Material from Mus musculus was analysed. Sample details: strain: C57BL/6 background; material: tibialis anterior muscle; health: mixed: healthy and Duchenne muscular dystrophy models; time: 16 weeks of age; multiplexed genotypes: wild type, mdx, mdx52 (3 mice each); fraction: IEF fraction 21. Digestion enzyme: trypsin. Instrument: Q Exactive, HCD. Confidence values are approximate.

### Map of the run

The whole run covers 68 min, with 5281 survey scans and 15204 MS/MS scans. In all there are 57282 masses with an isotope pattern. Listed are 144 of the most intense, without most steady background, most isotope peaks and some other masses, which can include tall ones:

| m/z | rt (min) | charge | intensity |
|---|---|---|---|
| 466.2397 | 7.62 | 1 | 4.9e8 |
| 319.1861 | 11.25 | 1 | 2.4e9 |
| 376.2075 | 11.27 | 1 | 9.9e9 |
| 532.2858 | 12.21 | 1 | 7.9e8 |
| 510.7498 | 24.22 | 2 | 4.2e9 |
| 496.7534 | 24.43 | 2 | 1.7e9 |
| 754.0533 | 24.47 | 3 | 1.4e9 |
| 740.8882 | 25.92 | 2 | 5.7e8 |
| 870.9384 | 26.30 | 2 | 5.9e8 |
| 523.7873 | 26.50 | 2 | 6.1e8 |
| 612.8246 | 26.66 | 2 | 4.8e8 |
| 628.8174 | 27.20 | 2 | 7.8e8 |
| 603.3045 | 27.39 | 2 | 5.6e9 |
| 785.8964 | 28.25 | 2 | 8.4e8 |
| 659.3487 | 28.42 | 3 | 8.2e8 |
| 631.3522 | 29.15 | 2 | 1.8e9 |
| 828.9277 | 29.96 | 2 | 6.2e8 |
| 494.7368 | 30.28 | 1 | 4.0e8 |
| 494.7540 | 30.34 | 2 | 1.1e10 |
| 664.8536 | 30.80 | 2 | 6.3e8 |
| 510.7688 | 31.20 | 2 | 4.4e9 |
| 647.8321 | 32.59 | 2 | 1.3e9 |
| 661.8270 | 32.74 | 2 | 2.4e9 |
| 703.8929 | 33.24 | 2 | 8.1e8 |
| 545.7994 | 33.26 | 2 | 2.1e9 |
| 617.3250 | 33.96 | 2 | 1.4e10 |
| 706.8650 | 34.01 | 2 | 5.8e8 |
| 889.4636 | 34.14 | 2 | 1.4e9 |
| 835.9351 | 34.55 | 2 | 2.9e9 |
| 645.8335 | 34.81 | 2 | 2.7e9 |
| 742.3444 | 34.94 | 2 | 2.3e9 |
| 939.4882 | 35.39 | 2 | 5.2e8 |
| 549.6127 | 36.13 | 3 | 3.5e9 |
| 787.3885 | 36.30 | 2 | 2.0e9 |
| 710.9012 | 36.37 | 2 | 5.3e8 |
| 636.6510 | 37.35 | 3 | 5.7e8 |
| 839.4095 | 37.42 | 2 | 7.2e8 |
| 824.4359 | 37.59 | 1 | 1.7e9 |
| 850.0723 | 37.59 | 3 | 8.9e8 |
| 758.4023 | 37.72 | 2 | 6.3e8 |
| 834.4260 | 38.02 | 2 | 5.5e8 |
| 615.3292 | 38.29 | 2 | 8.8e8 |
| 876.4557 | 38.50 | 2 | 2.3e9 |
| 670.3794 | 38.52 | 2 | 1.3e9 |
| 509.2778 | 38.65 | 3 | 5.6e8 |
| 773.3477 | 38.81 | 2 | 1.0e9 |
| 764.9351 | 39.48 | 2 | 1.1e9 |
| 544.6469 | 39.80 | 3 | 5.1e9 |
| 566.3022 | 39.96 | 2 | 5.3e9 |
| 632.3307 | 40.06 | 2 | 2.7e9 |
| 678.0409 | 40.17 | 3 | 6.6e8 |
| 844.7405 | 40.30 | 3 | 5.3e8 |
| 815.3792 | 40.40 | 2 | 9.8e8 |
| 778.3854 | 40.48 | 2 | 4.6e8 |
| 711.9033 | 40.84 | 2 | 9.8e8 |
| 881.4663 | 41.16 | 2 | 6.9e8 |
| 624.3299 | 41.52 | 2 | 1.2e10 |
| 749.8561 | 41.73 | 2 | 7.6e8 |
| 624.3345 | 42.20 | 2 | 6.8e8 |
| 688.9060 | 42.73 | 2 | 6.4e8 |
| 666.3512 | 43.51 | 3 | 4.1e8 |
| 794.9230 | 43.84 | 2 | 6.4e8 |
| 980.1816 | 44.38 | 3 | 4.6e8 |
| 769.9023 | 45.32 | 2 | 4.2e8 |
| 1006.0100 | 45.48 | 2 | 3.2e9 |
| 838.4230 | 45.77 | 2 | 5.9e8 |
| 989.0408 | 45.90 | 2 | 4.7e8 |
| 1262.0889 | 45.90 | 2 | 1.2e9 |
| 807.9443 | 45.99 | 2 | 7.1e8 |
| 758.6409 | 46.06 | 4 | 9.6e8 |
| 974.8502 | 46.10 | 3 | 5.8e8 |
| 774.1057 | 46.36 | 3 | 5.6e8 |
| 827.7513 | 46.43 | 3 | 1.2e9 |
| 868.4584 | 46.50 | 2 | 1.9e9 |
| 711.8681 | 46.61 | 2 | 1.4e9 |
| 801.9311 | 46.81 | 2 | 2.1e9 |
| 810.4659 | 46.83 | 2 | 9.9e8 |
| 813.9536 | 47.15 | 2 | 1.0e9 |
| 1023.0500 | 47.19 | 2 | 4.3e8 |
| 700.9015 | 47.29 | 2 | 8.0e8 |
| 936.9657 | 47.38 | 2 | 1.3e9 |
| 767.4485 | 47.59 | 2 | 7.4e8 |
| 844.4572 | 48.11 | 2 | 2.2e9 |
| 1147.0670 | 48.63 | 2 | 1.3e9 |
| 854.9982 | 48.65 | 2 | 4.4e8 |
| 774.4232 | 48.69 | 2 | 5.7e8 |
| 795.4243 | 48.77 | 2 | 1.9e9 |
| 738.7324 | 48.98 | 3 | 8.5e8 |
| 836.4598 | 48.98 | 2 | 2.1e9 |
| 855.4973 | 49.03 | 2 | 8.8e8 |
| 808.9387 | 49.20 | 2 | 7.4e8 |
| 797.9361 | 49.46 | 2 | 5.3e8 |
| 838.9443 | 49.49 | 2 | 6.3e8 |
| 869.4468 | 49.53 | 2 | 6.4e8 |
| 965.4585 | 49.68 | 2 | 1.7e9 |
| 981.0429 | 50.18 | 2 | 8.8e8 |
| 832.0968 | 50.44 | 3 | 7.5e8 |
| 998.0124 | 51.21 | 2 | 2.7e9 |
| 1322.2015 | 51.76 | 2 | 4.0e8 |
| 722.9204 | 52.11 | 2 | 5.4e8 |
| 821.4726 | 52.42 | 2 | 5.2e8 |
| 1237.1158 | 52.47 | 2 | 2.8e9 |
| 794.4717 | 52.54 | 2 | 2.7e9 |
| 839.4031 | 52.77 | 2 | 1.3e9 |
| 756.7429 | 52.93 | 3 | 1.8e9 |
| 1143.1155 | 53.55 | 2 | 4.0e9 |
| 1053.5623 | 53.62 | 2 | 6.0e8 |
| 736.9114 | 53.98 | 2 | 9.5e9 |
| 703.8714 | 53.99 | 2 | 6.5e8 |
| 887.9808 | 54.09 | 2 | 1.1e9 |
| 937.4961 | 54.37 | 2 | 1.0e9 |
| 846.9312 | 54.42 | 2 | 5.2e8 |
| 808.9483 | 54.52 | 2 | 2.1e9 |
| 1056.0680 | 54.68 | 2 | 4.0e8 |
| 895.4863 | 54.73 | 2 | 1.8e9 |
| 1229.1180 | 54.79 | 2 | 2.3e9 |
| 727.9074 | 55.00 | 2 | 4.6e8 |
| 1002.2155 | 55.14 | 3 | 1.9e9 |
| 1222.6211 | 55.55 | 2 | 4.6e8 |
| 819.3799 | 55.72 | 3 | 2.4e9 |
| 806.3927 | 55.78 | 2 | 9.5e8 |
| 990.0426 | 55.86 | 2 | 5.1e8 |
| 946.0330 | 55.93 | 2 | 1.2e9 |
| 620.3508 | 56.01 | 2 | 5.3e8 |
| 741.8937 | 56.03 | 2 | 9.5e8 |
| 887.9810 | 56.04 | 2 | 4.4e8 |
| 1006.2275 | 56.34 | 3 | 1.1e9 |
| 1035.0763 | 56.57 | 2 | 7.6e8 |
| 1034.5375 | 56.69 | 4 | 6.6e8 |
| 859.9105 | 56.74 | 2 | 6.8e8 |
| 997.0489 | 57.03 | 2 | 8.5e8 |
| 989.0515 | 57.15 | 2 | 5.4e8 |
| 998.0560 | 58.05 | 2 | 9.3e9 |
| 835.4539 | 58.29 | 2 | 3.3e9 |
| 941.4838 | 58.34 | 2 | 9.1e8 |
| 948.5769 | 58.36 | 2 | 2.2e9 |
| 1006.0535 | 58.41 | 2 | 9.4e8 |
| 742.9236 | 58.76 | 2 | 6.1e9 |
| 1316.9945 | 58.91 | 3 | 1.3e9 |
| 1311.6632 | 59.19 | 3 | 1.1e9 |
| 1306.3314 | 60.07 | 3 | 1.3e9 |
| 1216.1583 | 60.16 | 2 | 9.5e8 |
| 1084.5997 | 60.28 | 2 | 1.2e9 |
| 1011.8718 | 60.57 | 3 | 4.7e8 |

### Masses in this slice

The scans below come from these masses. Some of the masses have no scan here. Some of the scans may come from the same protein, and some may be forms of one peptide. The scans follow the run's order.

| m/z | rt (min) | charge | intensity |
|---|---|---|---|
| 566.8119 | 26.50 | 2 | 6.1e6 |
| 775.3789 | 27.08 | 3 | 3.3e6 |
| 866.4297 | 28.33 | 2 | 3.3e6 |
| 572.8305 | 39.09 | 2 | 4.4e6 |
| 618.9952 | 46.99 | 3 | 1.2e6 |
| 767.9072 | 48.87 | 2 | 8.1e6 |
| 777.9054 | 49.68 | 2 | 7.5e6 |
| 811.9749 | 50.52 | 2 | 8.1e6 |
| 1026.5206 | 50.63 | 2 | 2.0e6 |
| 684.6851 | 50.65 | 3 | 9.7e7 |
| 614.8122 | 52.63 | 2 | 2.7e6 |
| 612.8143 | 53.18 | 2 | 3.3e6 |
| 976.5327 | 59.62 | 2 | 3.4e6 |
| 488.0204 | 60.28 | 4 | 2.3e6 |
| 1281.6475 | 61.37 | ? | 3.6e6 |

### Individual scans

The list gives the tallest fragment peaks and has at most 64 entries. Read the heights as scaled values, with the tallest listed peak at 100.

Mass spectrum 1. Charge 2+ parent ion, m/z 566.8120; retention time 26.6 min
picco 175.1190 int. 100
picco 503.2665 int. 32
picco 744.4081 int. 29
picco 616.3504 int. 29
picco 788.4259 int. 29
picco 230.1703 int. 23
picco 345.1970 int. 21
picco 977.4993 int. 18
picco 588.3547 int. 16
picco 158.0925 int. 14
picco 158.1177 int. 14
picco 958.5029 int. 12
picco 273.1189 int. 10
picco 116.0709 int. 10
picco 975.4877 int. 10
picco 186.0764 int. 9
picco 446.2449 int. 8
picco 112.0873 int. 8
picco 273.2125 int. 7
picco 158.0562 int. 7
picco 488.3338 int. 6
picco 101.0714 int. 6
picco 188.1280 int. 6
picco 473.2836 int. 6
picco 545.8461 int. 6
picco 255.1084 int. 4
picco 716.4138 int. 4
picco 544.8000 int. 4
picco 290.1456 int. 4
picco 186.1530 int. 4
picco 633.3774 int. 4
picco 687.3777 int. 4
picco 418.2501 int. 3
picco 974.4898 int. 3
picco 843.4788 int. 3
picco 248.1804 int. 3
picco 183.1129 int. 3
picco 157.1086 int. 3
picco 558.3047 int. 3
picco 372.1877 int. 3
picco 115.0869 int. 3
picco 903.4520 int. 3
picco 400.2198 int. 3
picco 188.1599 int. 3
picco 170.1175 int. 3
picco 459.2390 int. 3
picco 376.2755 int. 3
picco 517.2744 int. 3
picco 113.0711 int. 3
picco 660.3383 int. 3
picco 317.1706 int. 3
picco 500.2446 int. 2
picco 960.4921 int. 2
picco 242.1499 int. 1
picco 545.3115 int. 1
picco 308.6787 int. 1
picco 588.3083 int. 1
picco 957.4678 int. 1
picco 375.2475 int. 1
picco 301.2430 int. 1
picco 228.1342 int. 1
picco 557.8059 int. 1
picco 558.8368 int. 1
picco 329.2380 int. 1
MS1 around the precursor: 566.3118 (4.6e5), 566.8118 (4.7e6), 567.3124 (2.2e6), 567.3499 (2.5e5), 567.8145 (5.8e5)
Interpreted peaks: 175.1190 is y1; 503.2665 is b3; 744.4081 is b5; 616.3504 is b4; 788.4259 is y7; 230.1703 is intact tag; 345.1970 is b1; 588.3547 is a4; 158.0925 is y1-NH3; 958.5029 is b7; 273.1189 is y2-NH3; 446.2449 is b2; 112.0873 is Imm-R-NH3; 101.0714 is Imm-Q; 716.4138 is a5; 290.1456 is y2; 687.3777 is y6; 418.2501 is a2; 843.4788 is b6; 157.1086 is y1-H2O; 372.1877 is y3-NH3; 400.2198 is internal TGIQ; 517.2744 is y4; 500.2446 is y4-NH3; 242.1499 is internal IQ; 228.1342 is internal QV; 557.8059 is precursor-H2O(2+)
Hits:
* [TMT6plex]-DTGIQVDR: secure, 99%
From: Nitric oxide synthase 1 (Nos1, Q9Z0J4)

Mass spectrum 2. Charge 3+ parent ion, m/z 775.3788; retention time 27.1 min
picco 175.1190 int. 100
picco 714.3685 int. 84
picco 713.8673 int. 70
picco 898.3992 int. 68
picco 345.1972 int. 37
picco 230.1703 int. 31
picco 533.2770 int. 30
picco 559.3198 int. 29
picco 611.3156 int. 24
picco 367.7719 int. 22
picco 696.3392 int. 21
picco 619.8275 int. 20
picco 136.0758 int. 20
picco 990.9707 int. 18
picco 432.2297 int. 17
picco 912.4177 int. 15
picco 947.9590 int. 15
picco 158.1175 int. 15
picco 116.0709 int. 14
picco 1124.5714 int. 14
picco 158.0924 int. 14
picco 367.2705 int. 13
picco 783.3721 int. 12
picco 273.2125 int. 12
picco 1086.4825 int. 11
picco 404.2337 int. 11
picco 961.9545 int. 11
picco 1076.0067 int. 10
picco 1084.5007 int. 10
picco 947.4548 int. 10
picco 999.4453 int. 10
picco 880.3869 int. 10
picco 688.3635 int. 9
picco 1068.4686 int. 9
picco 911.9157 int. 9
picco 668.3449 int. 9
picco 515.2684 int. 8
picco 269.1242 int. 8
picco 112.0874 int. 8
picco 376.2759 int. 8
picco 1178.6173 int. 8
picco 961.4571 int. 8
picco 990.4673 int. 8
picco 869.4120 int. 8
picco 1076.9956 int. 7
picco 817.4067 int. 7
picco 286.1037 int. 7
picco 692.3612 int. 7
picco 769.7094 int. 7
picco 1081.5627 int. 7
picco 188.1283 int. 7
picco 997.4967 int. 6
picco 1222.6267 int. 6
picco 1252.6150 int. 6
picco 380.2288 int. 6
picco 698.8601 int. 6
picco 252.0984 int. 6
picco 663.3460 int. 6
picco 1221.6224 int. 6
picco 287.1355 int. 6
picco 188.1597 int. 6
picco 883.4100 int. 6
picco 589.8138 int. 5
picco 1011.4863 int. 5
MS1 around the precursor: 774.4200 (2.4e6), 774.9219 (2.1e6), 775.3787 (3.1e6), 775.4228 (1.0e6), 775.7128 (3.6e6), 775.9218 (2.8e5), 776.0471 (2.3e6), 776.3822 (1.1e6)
Interpreted peaks: 175.1190 is y1; 714.3685 is y13(2+) isotope; 713.8673 is y13(2+); 898.3992 is b6; 345.1972 is b1; 230.1703 is intact tag; 533.2770 is b3; 559.3198 is y5; 611.3156 is y11-NH3(2+); 696.3392 is b4; 619.8275 is y11(2+); 136.0758 is Imm-Y; 432.2297 is b2; 912.4177 is b15(2+) isotope; 1124.5714 is y10-NH3; 158.0924 is y1-NH3; 783.3721 is b5; 1086.4825 is b8; 404.2337 is a2; 961.9545 is b16(2+) isotope; 999.4453 is b7; 880.3869 is b6-H2O; 688.3635 is y6; 1068.4686 is b8-H2O; 911.9157 is b15(2+); 668.3449 is a4; 515.2684 is b3-H2O; 112.0874 is Imm-R-NH3; 961.4571 is b16(2+); 990.4673 is y18(2+); 817.4067 is y7; 769.7094 is precursor-NH3(3+); 1222.6267 is y11-NH3 isotope; 663.3460 is y12(2+); 1221.6224 is y11-NH3; 287.1355 is y2-NH3; 883.4100 is b14(2+)
Hits:
* [TMT6plex]-DSTYSDTSPPAREEGVVER: secure, 99%
From: Voltage-gated potassium channel KCNC4 (Kcnc4, Q8R1C0)

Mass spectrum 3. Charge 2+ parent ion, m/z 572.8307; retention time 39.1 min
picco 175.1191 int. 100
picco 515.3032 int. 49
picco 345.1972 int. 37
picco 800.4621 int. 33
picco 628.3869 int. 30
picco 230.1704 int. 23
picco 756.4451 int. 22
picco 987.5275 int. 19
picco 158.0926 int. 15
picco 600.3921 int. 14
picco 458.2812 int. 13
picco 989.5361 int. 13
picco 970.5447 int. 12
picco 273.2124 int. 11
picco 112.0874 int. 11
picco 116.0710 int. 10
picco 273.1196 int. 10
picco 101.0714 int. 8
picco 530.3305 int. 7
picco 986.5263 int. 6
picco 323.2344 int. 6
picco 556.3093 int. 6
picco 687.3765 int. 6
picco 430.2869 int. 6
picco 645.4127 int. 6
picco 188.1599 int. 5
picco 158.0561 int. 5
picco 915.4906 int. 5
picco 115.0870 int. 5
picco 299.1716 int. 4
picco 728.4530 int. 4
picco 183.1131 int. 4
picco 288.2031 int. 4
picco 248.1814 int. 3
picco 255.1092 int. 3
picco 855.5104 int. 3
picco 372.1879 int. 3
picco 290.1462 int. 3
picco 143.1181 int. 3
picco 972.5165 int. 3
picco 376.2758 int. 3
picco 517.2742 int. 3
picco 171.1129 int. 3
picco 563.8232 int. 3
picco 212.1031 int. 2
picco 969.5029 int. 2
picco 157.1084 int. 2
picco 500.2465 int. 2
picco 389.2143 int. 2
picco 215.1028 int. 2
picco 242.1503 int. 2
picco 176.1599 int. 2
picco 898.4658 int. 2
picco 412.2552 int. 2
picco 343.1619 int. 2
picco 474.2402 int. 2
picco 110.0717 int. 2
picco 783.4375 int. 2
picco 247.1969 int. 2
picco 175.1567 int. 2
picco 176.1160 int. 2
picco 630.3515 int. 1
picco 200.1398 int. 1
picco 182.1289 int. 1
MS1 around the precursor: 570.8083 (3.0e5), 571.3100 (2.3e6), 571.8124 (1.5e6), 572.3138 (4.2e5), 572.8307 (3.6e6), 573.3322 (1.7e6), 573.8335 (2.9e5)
Interpreted peaks: 175.1191 is y1; 515.3032 is b3; 345.1972 is b1; 800.4621 is y7; 628.3869 is b4; 230.1704 is intact tag; 756.4451 is b5; 158.0926 is y1-NH3; 600.3921 is a4; 458.2812 is b2; 970.5447 is b7; 112.0874 is Imm-R-NH3; 273.1196 is y2-NH3; 101.0714 is Imm-Q; 687.3765 is y6; 430.2869 is a2; 299.1716 is internal GIQ; 728.4530 is a5; 855.5104 is b6; 372.1879 is y3-NH3; 290.1462 is y2; 143.1181 is internal LG-CO; 517.2742 is y4; 171.1129 is internal LG; 563.8232 is precursor-H2O(2+); 157.1084 is y1-H2O; 500.2465 is y4-NH3; 389.2143 is y3; 215.1028 is internal VD; 242.1503 is internal IQ; 412.2552 is internal LGIQ; 343.1619 is internal QVD; 783.4375 is y7-NH3; 630.3515 is y5
Hits:
* [TMT6plex]-DLGIQVDR: secure, 99%
From: DNA (cytosine-5)-methyltransferase 3A (Dnmt3a, O88508)

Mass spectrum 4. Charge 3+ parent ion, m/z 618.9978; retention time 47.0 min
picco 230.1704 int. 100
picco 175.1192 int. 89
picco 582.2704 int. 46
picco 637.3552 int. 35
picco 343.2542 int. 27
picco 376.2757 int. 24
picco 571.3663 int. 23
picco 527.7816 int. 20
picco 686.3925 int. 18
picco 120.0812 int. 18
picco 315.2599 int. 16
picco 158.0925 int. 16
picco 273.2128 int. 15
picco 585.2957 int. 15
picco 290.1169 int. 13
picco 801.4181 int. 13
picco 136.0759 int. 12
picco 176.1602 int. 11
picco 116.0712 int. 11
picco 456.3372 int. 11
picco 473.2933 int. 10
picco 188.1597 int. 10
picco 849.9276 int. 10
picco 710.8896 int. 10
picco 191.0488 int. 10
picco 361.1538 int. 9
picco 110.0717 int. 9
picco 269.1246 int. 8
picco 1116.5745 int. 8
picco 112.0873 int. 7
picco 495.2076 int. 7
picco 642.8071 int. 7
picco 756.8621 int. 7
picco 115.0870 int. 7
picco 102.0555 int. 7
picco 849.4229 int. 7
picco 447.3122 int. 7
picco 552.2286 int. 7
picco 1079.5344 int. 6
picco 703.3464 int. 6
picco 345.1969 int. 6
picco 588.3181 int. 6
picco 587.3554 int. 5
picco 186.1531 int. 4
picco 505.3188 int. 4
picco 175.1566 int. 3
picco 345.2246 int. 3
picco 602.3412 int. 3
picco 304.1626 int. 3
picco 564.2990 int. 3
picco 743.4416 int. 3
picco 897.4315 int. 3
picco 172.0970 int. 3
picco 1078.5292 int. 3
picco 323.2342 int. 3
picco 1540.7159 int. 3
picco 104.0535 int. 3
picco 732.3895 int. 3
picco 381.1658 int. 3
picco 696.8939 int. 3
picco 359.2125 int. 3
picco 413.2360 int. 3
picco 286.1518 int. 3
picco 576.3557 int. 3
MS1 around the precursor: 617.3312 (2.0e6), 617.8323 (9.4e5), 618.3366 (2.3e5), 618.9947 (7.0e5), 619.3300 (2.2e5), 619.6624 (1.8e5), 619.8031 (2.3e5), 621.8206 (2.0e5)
Interpreted peaks: 230.1704 is intact tag; 175.1192 is y1; 582.2704 is y4; 637.3552 is b7(2+); 343.2542 is b1; 571.3663 is b3; 527.7816 is y6(2+); 686.3925 is b4; 120.0812 is Imm-F; 315.2599 is a1; 158.0925 is y1-NH3; 585.2957 is y7(2+); 801.4181 is b5; 456.3372 is b2; 473.2933 is internal DK[TMT6plex]; 710.8896 is b8(2+); 112.0873 is Imm-R-NH3; 642.8071 is y8(2+); 756.8621 is y10(2+); 102.0555 is Imm-E; 703.3464 is internal DDDK[TMT6plex]; 588.3181 is internal DDK[TMT6plex]; 304.1626 is y2; 104.0535 is Imm-M; 286.1518 is y2-H2O
Hits:
* [TMT6plex]-LLDDDK[TMT6plex]DFMER: probable, 90%
From: AP-5 complex subunit mu-1 (Ap5m1, Q8BJ63)

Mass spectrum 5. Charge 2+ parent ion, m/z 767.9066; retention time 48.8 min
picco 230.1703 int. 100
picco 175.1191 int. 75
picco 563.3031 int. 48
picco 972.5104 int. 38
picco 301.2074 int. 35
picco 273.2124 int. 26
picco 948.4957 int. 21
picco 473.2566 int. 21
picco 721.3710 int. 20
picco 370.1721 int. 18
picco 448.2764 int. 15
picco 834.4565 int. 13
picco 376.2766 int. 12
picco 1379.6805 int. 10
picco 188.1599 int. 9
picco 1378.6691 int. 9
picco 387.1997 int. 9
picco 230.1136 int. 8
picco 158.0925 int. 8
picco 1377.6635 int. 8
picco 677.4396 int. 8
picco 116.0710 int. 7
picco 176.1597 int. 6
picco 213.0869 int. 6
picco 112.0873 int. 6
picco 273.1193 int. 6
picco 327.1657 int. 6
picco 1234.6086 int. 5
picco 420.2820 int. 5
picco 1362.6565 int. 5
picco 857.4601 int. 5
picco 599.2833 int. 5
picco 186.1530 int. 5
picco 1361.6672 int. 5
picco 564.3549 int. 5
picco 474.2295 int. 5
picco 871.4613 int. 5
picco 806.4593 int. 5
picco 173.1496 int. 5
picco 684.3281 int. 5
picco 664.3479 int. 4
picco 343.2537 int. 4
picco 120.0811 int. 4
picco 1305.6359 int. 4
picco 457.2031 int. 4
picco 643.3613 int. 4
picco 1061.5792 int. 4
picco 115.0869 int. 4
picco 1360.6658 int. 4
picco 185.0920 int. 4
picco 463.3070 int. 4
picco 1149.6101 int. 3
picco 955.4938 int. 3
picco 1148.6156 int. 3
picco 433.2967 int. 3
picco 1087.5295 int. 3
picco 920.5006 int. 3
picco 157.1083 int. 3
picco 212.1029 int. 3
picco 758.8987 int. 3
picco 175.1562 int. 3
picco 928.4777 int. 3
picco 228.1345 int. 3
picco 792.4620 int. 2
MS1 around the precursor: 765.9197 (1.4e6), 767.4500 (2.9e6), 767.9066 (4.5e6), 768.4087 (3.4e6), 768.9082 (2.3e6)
Interpreted peaks: 230.1703 is intact tag; 175.1191 is y1; 563.3031 is b3; 972.5104 is y9; 301.2074 is b1; 273.2124 is a1; 948.4957 is b7; 721.3710 is b5; 370.1721 is y3-NH3; 448.2764 is b2; 834.4565 is b6; 387.1997 is y3; 158.0925 is y1-NH3; 213.0869 is internal PD; 112.0873 is Imm-R-NH3; 273.1193 is y2-NH3; 1234.6086 is y11; 420.2820 is a2; 474.2295 is y4; 871.4613 is y8; 806.4593 is a6; 684.3281 is y6-NH3; 664.3479 is b4; 120.0811 is Imm-F; 457.2031 is y4-NH3; 1061.5792 is b8; 185.0920 is internal SP; 1149.6101 is b9 isotope; 955.4938 is y9-NH3; 1148.6156 is b9; 1087.5295 is y10; 920.5006 is a7; 157.1083 is y1-H2O; 758.8987 is precursor-H2O(2+); 228.1345 is internal LN
Hits:
* [TMT6plex]-AFDTGLNLSPDR: secure, 99%
From: Eukaryotic elongation factor 2 kinase (Eef2k, O08796)

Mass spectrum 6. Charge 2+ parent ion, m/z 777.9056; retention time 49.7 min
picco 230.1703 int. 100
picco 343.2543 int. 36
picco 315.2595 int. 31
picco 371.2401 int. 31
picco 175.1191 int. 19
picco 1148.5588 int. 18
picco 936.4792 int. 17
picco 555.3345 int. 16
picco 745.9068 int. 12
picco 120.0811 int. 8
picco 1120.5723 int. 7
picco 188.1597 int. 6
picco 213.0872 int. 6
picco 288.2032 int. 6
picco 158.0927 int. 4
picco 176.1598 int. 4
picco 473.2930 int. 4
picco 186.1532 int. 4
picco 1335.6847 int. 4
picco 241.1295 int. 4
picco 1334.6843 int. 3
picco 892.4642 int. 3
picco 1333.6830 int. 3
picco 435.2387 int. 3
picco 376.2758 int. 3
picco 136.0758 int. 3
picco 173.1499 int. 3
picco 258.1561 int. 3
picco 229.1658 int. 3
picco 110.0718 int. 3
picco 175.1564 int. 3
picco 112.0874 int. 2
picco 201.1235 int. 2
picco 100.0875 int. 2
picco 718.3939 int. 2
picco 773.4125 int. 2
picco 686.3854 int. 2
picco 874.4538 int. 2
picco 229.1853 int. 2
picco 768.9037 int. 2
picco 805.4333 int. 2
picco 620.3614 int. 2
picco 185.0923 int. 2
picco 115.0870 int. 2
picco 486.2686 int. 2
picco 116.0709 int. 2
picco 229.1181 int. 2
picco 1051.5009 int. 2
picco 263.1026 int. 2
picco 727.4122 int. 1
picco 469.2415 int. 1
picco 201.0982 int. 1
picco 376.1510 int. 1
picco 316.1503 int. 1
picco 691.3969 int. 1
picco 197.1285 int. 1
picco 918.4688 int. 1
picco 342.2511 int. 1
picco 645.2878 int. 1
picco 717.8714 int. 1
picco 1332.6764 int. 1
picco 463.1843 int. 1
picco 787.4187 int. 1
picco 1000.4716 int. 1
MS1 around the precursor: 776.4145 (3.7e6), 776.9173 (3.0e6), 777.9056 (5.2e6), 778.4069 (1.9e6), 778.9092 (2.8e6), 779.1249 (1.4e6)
Interpreted peaks: 230.1703 is intact tag; 343.2543 is b1; 315.2595 is a1; 371.2401 is y3-CH4SO; 175.1191 is y1; 1148.5588 is y10-CH4SO; 936.4792 is y8-CH4SO; 555.3345 is b3; 745.9068 is precursor-CH4SO(2+); 1120.5723 is b8; 158.0927 is y1-NH3; 892.4642 is b6; 435.2387 is y3; 136.0758 is Imm-Y; 258.1561 is y2-CH4SO; 112.0874 is Imm-R-NH3; 718.3939 is b4; 773.4125 is y7-CH4SO; 686.3854 is y6-CH4SO; 874.4538 is b6-H2O; 768.9037 is precursor-H2O(2+); 805.4333 is b5; 486.2686 is y4-CH4SO; 1051.5009 is y9-CH4SO; 376.1510 is internal PDY; 316.1503 is internal SID; 463.1843 is internal PDYS; 787.4187 is b5-H2O; 1000.4716 is y8
Hits:
* [TMT6plex]-LPDYSSIDIM[Oxidation]R: secure, 98%
From: E3 ubiquitin-protein ligase TRIP12 (Trip12, G5E870)

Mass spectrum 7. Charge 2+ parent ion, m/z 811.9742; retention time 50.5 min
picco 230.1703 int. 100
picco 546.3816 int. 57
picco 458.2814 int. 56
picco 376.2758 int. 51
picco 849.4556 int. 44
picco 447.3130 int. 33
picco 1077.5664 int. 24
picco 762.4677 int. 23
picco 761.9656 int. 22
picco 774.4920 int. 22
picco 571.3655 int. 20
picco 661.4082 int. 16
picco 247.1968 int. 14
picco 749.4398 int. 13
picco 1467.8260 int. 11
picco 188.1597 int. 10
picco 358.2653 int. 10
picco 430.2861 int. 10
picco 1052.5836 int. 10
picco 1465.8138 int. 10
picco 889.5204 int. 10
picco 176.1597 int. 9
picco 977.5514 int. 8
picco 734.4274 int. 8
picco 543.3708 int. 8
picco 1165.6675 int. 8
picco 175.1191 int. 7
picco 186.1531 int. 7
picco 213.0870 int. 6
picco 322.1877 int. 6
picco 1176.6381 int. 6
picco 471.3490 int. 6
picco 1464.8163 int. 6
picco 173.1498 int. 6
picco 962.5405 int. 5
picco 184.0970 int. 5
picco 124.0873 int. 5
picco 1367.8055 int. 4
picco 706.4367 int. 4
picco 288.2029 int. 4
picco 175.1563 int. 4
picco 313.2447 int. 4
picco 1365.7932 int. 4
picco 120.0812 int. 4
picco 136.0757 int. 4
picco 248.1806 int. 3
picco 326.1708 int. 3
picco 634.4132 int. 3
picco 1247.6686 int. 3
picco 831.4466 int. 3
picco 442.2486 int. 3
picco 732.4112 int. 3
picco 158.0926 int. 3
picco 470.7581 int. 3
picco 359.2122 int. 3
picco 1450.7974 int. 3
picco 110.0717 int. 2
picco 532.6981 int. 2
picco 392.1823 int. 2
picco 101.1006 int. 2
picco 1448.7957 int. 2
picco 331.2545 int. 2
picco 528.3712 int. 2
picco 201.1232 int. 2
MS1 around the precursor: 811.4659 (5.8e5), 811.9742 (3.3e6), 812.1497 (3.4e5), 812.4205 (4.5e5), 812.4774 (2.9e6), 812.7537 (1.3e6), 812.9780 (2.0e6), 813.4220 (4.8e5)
Interpreted peaks: 230.1703 is intact tag; 546.3816 is y3; 458.2814 is b1; 376.2758 is y1; 849.4556 is b4; 447.3130 is y2; 1077.5664 is b6; 774.4920 is y5; 571.3655 is b2; 661.4082 is y4; 358.2653 is y1-H2O; 430.2861 is a1; 1052.5836 is y7; 889.5204 is y6; 734.4274 is b3; 543.3708 is a2; 1165.6675 is y8; 1176.6381 is b7; 962.5405 is b5; 706.4367 is a3; 136.0757 is Imm-Y; 1247.6686 is b8; 831.4466 is b4-H2O; 392.1823 is internal LYD; 528.3712 is y3-H2O
Hits:
* [TMT6plex]-K[Succinyl]LYDIDVAK[TMT6plex]: probable, 90%
From: Large ribosomal subunit protein uL23 (Rpl23a, P62751)

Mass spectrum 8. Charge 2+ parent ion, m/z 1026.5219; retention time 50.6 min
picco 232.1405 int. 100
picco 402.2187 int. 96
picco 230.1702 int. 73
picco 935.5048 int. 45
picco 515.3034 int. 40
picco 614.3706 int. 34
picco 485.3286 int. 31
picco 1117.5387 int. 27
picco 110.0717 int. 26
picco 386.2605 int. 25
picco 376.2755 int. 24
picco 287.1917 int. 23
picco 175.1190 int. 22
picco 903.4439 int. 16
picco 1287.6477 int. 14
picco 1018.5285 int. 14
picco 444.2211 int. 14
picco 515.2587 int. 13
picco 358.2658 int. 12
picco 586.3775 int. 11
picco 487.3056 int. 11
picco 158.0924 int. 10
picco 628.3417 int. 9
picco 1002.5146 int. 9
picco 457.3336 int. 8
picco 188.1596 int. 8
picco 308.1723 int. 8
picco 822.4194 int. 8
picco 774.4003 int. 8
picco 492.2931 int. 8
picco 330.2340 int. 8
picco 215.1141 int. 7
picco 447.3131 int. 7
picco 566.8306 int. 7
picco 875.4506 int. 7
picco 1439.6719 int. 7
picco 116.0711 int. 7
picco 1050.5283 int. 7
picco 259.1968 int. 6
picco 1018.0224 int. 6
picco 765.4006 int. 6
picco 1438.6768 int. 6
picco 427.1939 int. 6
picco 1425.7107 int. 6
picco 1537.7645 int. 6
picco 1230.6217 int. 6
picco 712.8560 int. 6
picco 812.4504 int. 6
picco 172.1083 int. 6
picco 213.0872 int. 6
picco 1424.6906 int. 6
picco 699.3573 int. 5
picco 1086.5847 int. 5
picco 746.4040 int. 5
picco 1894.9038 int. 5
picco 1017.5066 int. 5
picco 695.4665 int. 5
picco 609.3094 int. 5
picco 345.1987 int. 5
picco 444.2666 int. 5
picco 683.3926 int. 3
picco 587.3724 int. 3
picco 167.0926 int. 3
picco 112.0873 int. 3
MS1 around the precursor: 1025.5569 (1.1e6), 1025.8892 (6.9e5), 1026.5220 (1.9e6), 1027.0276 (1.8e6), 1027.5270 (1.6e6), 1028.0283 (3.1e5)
Interpreted peaks: 232.1405 is y2; 402.2187 is b2; 230.1702 is intact tag; 935.5048 is y9; 515.3034 is b3; 614.3706 is b4; 1117.5387 is b8; 110.0717 is Imm-H; 287.1917 is b1; 175.1190 is y1; 903.4439 is b6; 1287.6477 is b10; 444.2211 is y4; 515.2587 is y5; 586.3775 is a4; 487.3056 is a3; 158.0924 is y1-NH3; 628.3417 is y6; 1002.5146 is b7; 308.1723 is internal LGH; 822.4194 is y8; 774.4003 is b5; 215.1141 is y2-NH3; 875.4506 is a6; 1439.6719 is y13 isotope; 1050.5283 is y10; 259.1968 is a1; 765.4006 is y7; 1438.6768 is y13; 427.1939 is y4-NH3; 1230.6217 is b9; 712.8560 is b11(2+); 213.0872 is internal PD; 746.4040 is a5; 112.0873 is Imm-R-NH3
Hits:
* [TMT6plex]-GDLVC[Carbamidomethyl]EVDLGHLAPDGR: secure, 99%
From: Prostaglandin reductase-3 (Ptgr3, Q8BGC4)

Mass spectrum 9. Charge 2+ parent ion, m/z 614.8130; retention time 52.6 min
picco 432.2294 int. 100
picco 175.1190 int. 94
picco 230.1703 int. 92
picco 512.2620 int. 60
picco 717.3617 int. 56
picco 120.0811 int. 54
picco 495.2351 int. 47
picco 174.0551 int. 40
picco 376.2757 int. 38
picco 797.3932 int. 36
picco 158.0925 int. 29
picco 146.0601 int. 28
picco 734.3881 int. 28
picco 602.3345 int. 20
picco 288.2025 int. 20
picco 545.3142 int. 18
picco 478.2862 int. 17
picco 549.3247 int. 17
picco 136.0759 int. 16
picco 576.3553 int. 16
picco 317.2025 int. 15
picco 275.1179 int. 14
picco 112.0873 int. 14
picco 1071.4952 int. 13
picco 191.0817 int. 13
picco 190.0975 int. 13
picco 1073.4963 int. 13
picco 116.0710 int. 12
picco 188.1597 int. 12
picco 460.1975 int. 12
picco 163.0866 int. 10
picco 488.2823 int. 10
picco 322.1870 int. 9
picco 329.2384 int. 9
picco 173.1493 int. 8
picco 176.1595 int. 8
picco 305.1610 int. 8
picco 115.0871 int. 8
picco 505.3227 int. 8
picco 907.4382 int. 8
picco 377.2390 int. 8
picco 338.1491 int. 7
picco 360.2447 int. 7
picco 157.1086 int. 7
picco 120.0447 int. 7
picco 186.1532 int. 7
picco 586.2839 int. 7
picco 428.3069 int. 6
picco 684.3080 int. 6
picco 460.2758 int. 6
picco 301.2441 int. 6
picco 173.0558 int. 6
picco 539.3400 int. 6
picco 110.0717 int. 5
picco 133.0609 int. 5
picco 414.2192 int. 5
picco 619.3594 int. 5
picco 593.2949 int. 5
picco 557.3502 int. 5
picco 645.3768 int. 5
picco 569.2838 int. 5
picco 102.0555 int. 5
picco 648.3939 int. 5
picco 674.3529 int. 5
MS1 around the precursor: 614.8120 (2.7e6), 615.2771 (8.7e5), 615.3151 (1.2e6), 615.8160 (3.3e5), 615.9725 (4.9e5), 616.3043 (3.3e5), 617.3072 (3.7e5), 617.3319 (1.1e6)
Interpreted peaks: 432.2294 is b2; 175.1190 is y1; 230.1703 is intact tag; 512.2620 is y3; 717.3617 is b5; 120.0811 is Imm-F; 495.2351 is y3-NH3; 797.3932 is y6; 158.0925 is y1-NH3; 602.3345 is b4; 545.3142 is b3; 317.2025 is b1; 112.0873 is Imm-R-NH3; 322.1870 is y2; 305.1610 is y2-NH3; 907.4382 is b6; 338.1491 is internal W[Trp->Kynurenin]F; 157.1086 is y1-H2O; 684.3080 is y5; 173.0558 is internal GD; 414.2192 is b2-H2O
Hits:
* [TMT6plex]-SDIGDW[Trp->Kynurenin]FR: probable, 90%
From: Derlin-1 (Derl1, Q99J56)

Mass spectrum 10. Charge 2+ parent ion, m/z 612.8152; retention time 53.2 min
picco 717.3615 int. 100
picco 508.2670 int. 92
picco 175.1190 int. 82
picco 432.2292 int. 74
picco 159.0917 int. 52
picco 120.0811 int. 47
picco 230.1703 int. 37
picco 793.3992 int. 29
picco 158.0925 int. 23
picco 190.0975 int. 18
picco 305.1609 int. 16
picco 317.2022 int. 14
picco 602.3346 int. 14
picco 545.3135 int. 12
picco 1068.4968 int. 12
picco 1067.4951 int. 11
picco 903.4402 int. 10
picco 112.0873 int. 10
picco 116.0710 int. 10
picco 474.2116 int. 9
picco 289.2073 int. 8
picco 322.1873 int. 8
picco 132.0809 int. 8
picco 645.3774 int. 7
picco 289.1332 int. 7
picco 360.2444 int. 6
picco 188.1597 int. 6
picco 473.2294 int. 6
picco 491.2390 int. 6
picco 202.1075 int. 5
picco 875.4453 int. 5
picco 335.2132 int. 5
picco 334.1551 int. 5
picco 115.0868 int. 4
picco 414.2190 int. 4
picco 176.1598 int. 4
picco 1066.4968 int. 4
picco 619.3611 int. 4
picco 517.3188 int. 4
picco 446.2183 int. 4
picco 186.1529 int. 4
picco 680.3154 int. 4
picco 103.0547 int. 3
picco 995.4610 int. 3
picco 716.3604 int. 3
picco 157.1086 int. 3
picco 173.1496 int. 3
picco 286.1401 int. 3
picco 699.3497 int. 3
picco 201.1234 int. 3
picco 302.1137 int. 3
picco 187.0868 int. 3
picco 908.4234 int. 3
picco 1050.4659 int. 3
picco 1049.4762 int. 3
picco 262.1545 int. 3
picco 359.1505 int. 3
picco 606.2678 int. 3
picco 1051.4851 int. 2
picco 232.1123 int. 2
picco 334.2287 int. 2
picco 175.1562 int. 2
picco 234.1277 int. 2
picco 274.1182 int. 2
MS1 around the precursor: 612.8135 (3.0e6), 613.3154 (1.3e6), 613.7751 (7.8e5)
Relative to scan 9, the neutral mass is about 4.00 Da lighter. Recurring here: that scan's b1, b2, b3, b4, b5, y1 and y2. Shifted by that mass: that scan's b6 to 903.4402, y3 to 508.2670, y5 to 680.3154, y6 to 793.3992.
Interpreted peaks: 717.3615 is b5; 508.2670 is y3; 175.1190 is y1; 432.2292 is b2; 159.0917 is Imm-W; 120.0811 is Imm-F; 230.1703 is intact tag; 793.3992 is y6; 158.0925 is y1-NH3; 305.1609 is y2-NH3; 317.2022 is b1; 602.3346 is b4; 545.3135 is b3; 903.4402 is b6; 112.0873 is Imm-R-NH3; 289.2073 is a1; 322.1873 is y2; 491.2390 is y3-NH3; 875.4453 is a6; 334.1551 is internal WF; 414.2190 is b2-H2O; 517.3188 is a3; 680.3154 is y5; 157.1086 is y1-H2O; 286.1401 is internal DIG; 699.3497 is b5-H2O; 302.1137 is internal DW; 908.4234 is y7; 606.2678 is y4-NH3; 274.1182 is internal DW-CO
Hits:
* [TMT6plex]-SDIGDWFR: secure, 99%
From: Derlin-1 (Derl1, Q99J56)

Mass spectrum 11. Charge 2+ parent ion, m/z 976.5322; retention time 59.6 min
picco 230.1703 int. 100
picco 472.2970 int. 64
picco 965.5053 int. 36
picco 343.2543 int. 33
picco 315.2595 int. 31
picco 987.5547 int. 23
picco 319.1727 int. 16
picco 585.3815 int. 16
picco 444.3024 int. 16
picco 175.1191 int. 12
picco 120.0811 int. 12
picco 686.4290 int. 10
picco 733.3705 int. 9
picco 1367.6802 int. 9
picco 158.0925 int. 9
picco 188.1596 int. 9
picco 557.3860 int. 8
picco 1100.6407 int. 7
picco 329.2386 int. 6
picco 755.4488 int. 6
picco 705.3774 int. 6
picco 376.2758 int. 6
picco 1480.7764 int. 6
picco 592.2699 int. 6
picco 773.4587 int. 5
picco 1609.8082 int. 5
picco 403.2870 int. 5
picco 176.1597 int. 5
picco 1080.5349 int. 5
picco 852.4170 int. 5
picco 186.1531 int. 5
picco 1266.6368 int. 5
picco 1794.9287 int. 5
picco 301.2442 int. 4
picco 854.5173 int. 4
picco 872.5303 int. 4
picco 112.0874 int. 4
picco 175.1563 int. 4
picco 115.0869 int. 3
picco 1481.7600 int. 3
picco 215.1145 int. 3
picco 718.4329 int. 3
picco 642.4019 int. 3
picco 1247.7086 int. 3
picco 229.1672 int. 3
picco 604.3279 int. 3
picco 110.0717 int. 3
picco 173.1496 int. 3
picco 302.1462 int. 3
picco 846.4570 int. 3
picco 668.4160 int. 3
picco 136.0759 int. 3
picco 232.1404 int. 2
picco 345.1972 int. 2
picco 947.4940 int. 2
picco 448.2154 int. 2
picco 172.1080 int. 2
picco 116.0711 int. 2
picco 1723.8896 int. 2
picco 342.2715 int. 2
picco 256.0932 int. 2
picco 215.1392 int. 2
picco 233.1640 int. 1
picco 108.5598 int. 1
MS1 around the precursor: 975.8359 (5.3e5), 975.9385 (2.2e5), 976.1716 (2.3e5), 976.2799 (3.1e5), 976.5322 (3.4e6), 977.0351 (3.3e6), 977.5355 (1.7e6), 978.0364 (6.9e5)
Interpreted peaks: 230.1703 is intact tag; 472.2970 is b2; 965.5053 is y9; 343.2543 is b1; 315.2595 is a1; 987.5547 is b7; 319.1727 is y3; 585.3815 is b3; 444.3024 is a2; 175.1191 is y1; 120.0811 is Imm-F; 686.4290 is b4; 1367.6802 is y13; 158.0925 is y1-NH3; 557.3860 is a3; 1100.6407 is b8; 755.4488 is b5-H2O; 1480.7764 is y14; 592.2699 is y6; 773.4587 is b5; 1609.8082 is y15; 1080.5349 is y10; 852.4170 is y8; 1266.6368 is y12; 854.5173 is b6-H2O; 872.5303 is b6; 112.0874 is Imm-R-NH3; 215.1145 is y2-NH3; 1247.7086 is b9; 302.1462 is y3-NH3; 668.4160 is b4-H2O; 232.1404 is y2; 947.4940 is y9-H2O; 448.2154 is y4; 215.1392 is internal IT
Hits:
* [TMT6plex]-IEITSVDLFLGSESGR: secure, 99%
From: Trafficking protein particle complex subunit 11 (Trappc11, B2RXC1)

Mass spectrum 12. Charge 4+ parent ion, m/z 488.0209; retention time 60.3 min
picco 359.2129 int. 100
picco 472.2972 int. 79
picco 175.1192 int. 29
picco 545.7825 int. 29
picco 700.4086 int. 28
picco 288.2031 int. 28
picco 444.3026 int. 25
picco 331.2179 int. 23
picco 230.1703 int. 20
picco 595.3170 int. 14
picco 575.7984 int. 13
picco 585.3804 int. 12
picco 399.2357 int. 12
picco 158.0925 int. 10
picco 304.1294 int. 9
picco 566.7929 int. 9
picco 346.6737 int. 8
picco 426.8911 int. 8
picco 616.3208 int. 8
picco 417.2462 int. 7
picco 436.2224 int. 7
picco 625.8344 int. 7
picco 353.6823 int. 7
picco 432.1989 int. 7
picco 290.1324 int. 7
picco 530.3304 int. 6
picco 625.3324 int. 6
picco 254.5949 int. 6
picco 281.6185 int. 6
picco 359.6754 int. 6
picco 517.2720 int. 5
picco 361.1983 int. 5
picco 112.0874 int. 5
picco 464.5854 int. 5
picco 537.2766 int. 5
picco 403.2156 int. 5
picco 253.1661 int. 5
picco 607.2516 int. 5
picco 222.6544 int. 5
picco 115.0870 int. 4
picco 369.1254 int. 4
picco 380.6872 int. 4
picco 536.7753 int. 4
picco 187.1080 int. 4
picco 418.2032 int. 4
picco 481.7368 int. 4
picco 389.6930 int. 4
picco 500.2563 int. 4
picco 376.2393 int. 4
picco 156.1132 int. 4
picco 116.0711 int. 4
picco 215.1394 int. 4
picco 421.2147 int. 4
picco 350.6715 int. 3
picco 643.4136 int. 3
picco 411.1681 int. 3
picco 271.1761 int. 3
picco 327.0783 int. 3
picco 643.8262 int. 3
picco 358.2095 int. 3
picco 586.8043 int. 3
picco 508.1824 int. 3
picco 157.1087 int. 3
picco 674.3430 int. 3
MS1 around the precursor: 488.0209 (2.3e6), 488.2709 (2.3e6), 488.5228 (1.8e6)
Interpreted peaks: -
Hits: unknown

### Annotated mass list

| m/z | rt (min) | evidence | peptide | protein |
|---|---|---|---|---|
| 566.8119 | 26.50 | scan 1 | [TMT6plex]-DTGIQVDR | Nos1 |
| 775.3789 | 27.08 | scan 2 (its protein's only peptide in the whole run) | [TMT6plex]-DSTYSDTSPPAREEGVVER | Kcnc4 (rests on one peptide) |
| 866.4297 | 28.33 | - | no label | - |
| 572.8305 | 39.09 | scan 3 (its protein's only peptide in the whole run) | [TMT6plex]-DLGIQVDR | Dnmt3a (rests on one peptide) |
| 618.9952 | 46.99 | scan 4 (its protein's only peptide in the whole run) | [TMT6plex]-LLDDDK[TMT6plex]DFMER | Ap5m1 (rests on one peptide) |
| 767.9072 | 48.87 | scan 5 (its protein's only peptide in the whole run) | [TMT6plex]-AFDTGLNLSPDR | Eef2k (rests on one peptide) |
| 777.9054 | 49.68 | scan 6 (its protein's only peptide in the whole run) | [TMT6plex]-LPDYSSIDIM[Oxidation]R | Trip12 (rests on one peptide) |
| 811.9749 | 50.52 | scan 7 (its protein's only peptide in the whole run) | [TMT6plex]-K[Succinyl]LYDIDVAK[TMT6plex] | Rpl23a (rests on one peptide) |
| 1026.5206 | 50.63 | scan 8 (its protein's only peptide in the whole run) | [TMT6plex]-GDLVC[Carbamidomethyl]EVDLGHLAPDGR | Ptgr3 (rests on one peptide) |
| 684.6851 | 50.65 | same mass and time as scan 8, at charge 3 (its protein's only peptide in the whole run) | [TMT6plex]-GDLVC[Carbamidomethyl]EVDLGHLAPDGR | Ptgr3 (rests on one peptide) |
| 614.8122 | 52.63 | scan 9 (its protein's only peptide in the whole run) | [TMT6plex]-SDIGDW[Trp->Kynurenin]FR | Derl1 (rests on one peptide) |
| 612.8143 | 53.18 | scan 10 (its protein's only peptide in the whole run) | [TMT6plex]-SDIGDWFR | Derl1 (rests on one peptide) |
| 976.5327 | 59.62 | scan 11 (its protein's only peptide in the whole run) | [TMT6plex]-IEITSVDLFLGSESGR | Trappc11 (rests on one peptide) |
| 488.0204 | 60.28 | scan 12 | no label | - |
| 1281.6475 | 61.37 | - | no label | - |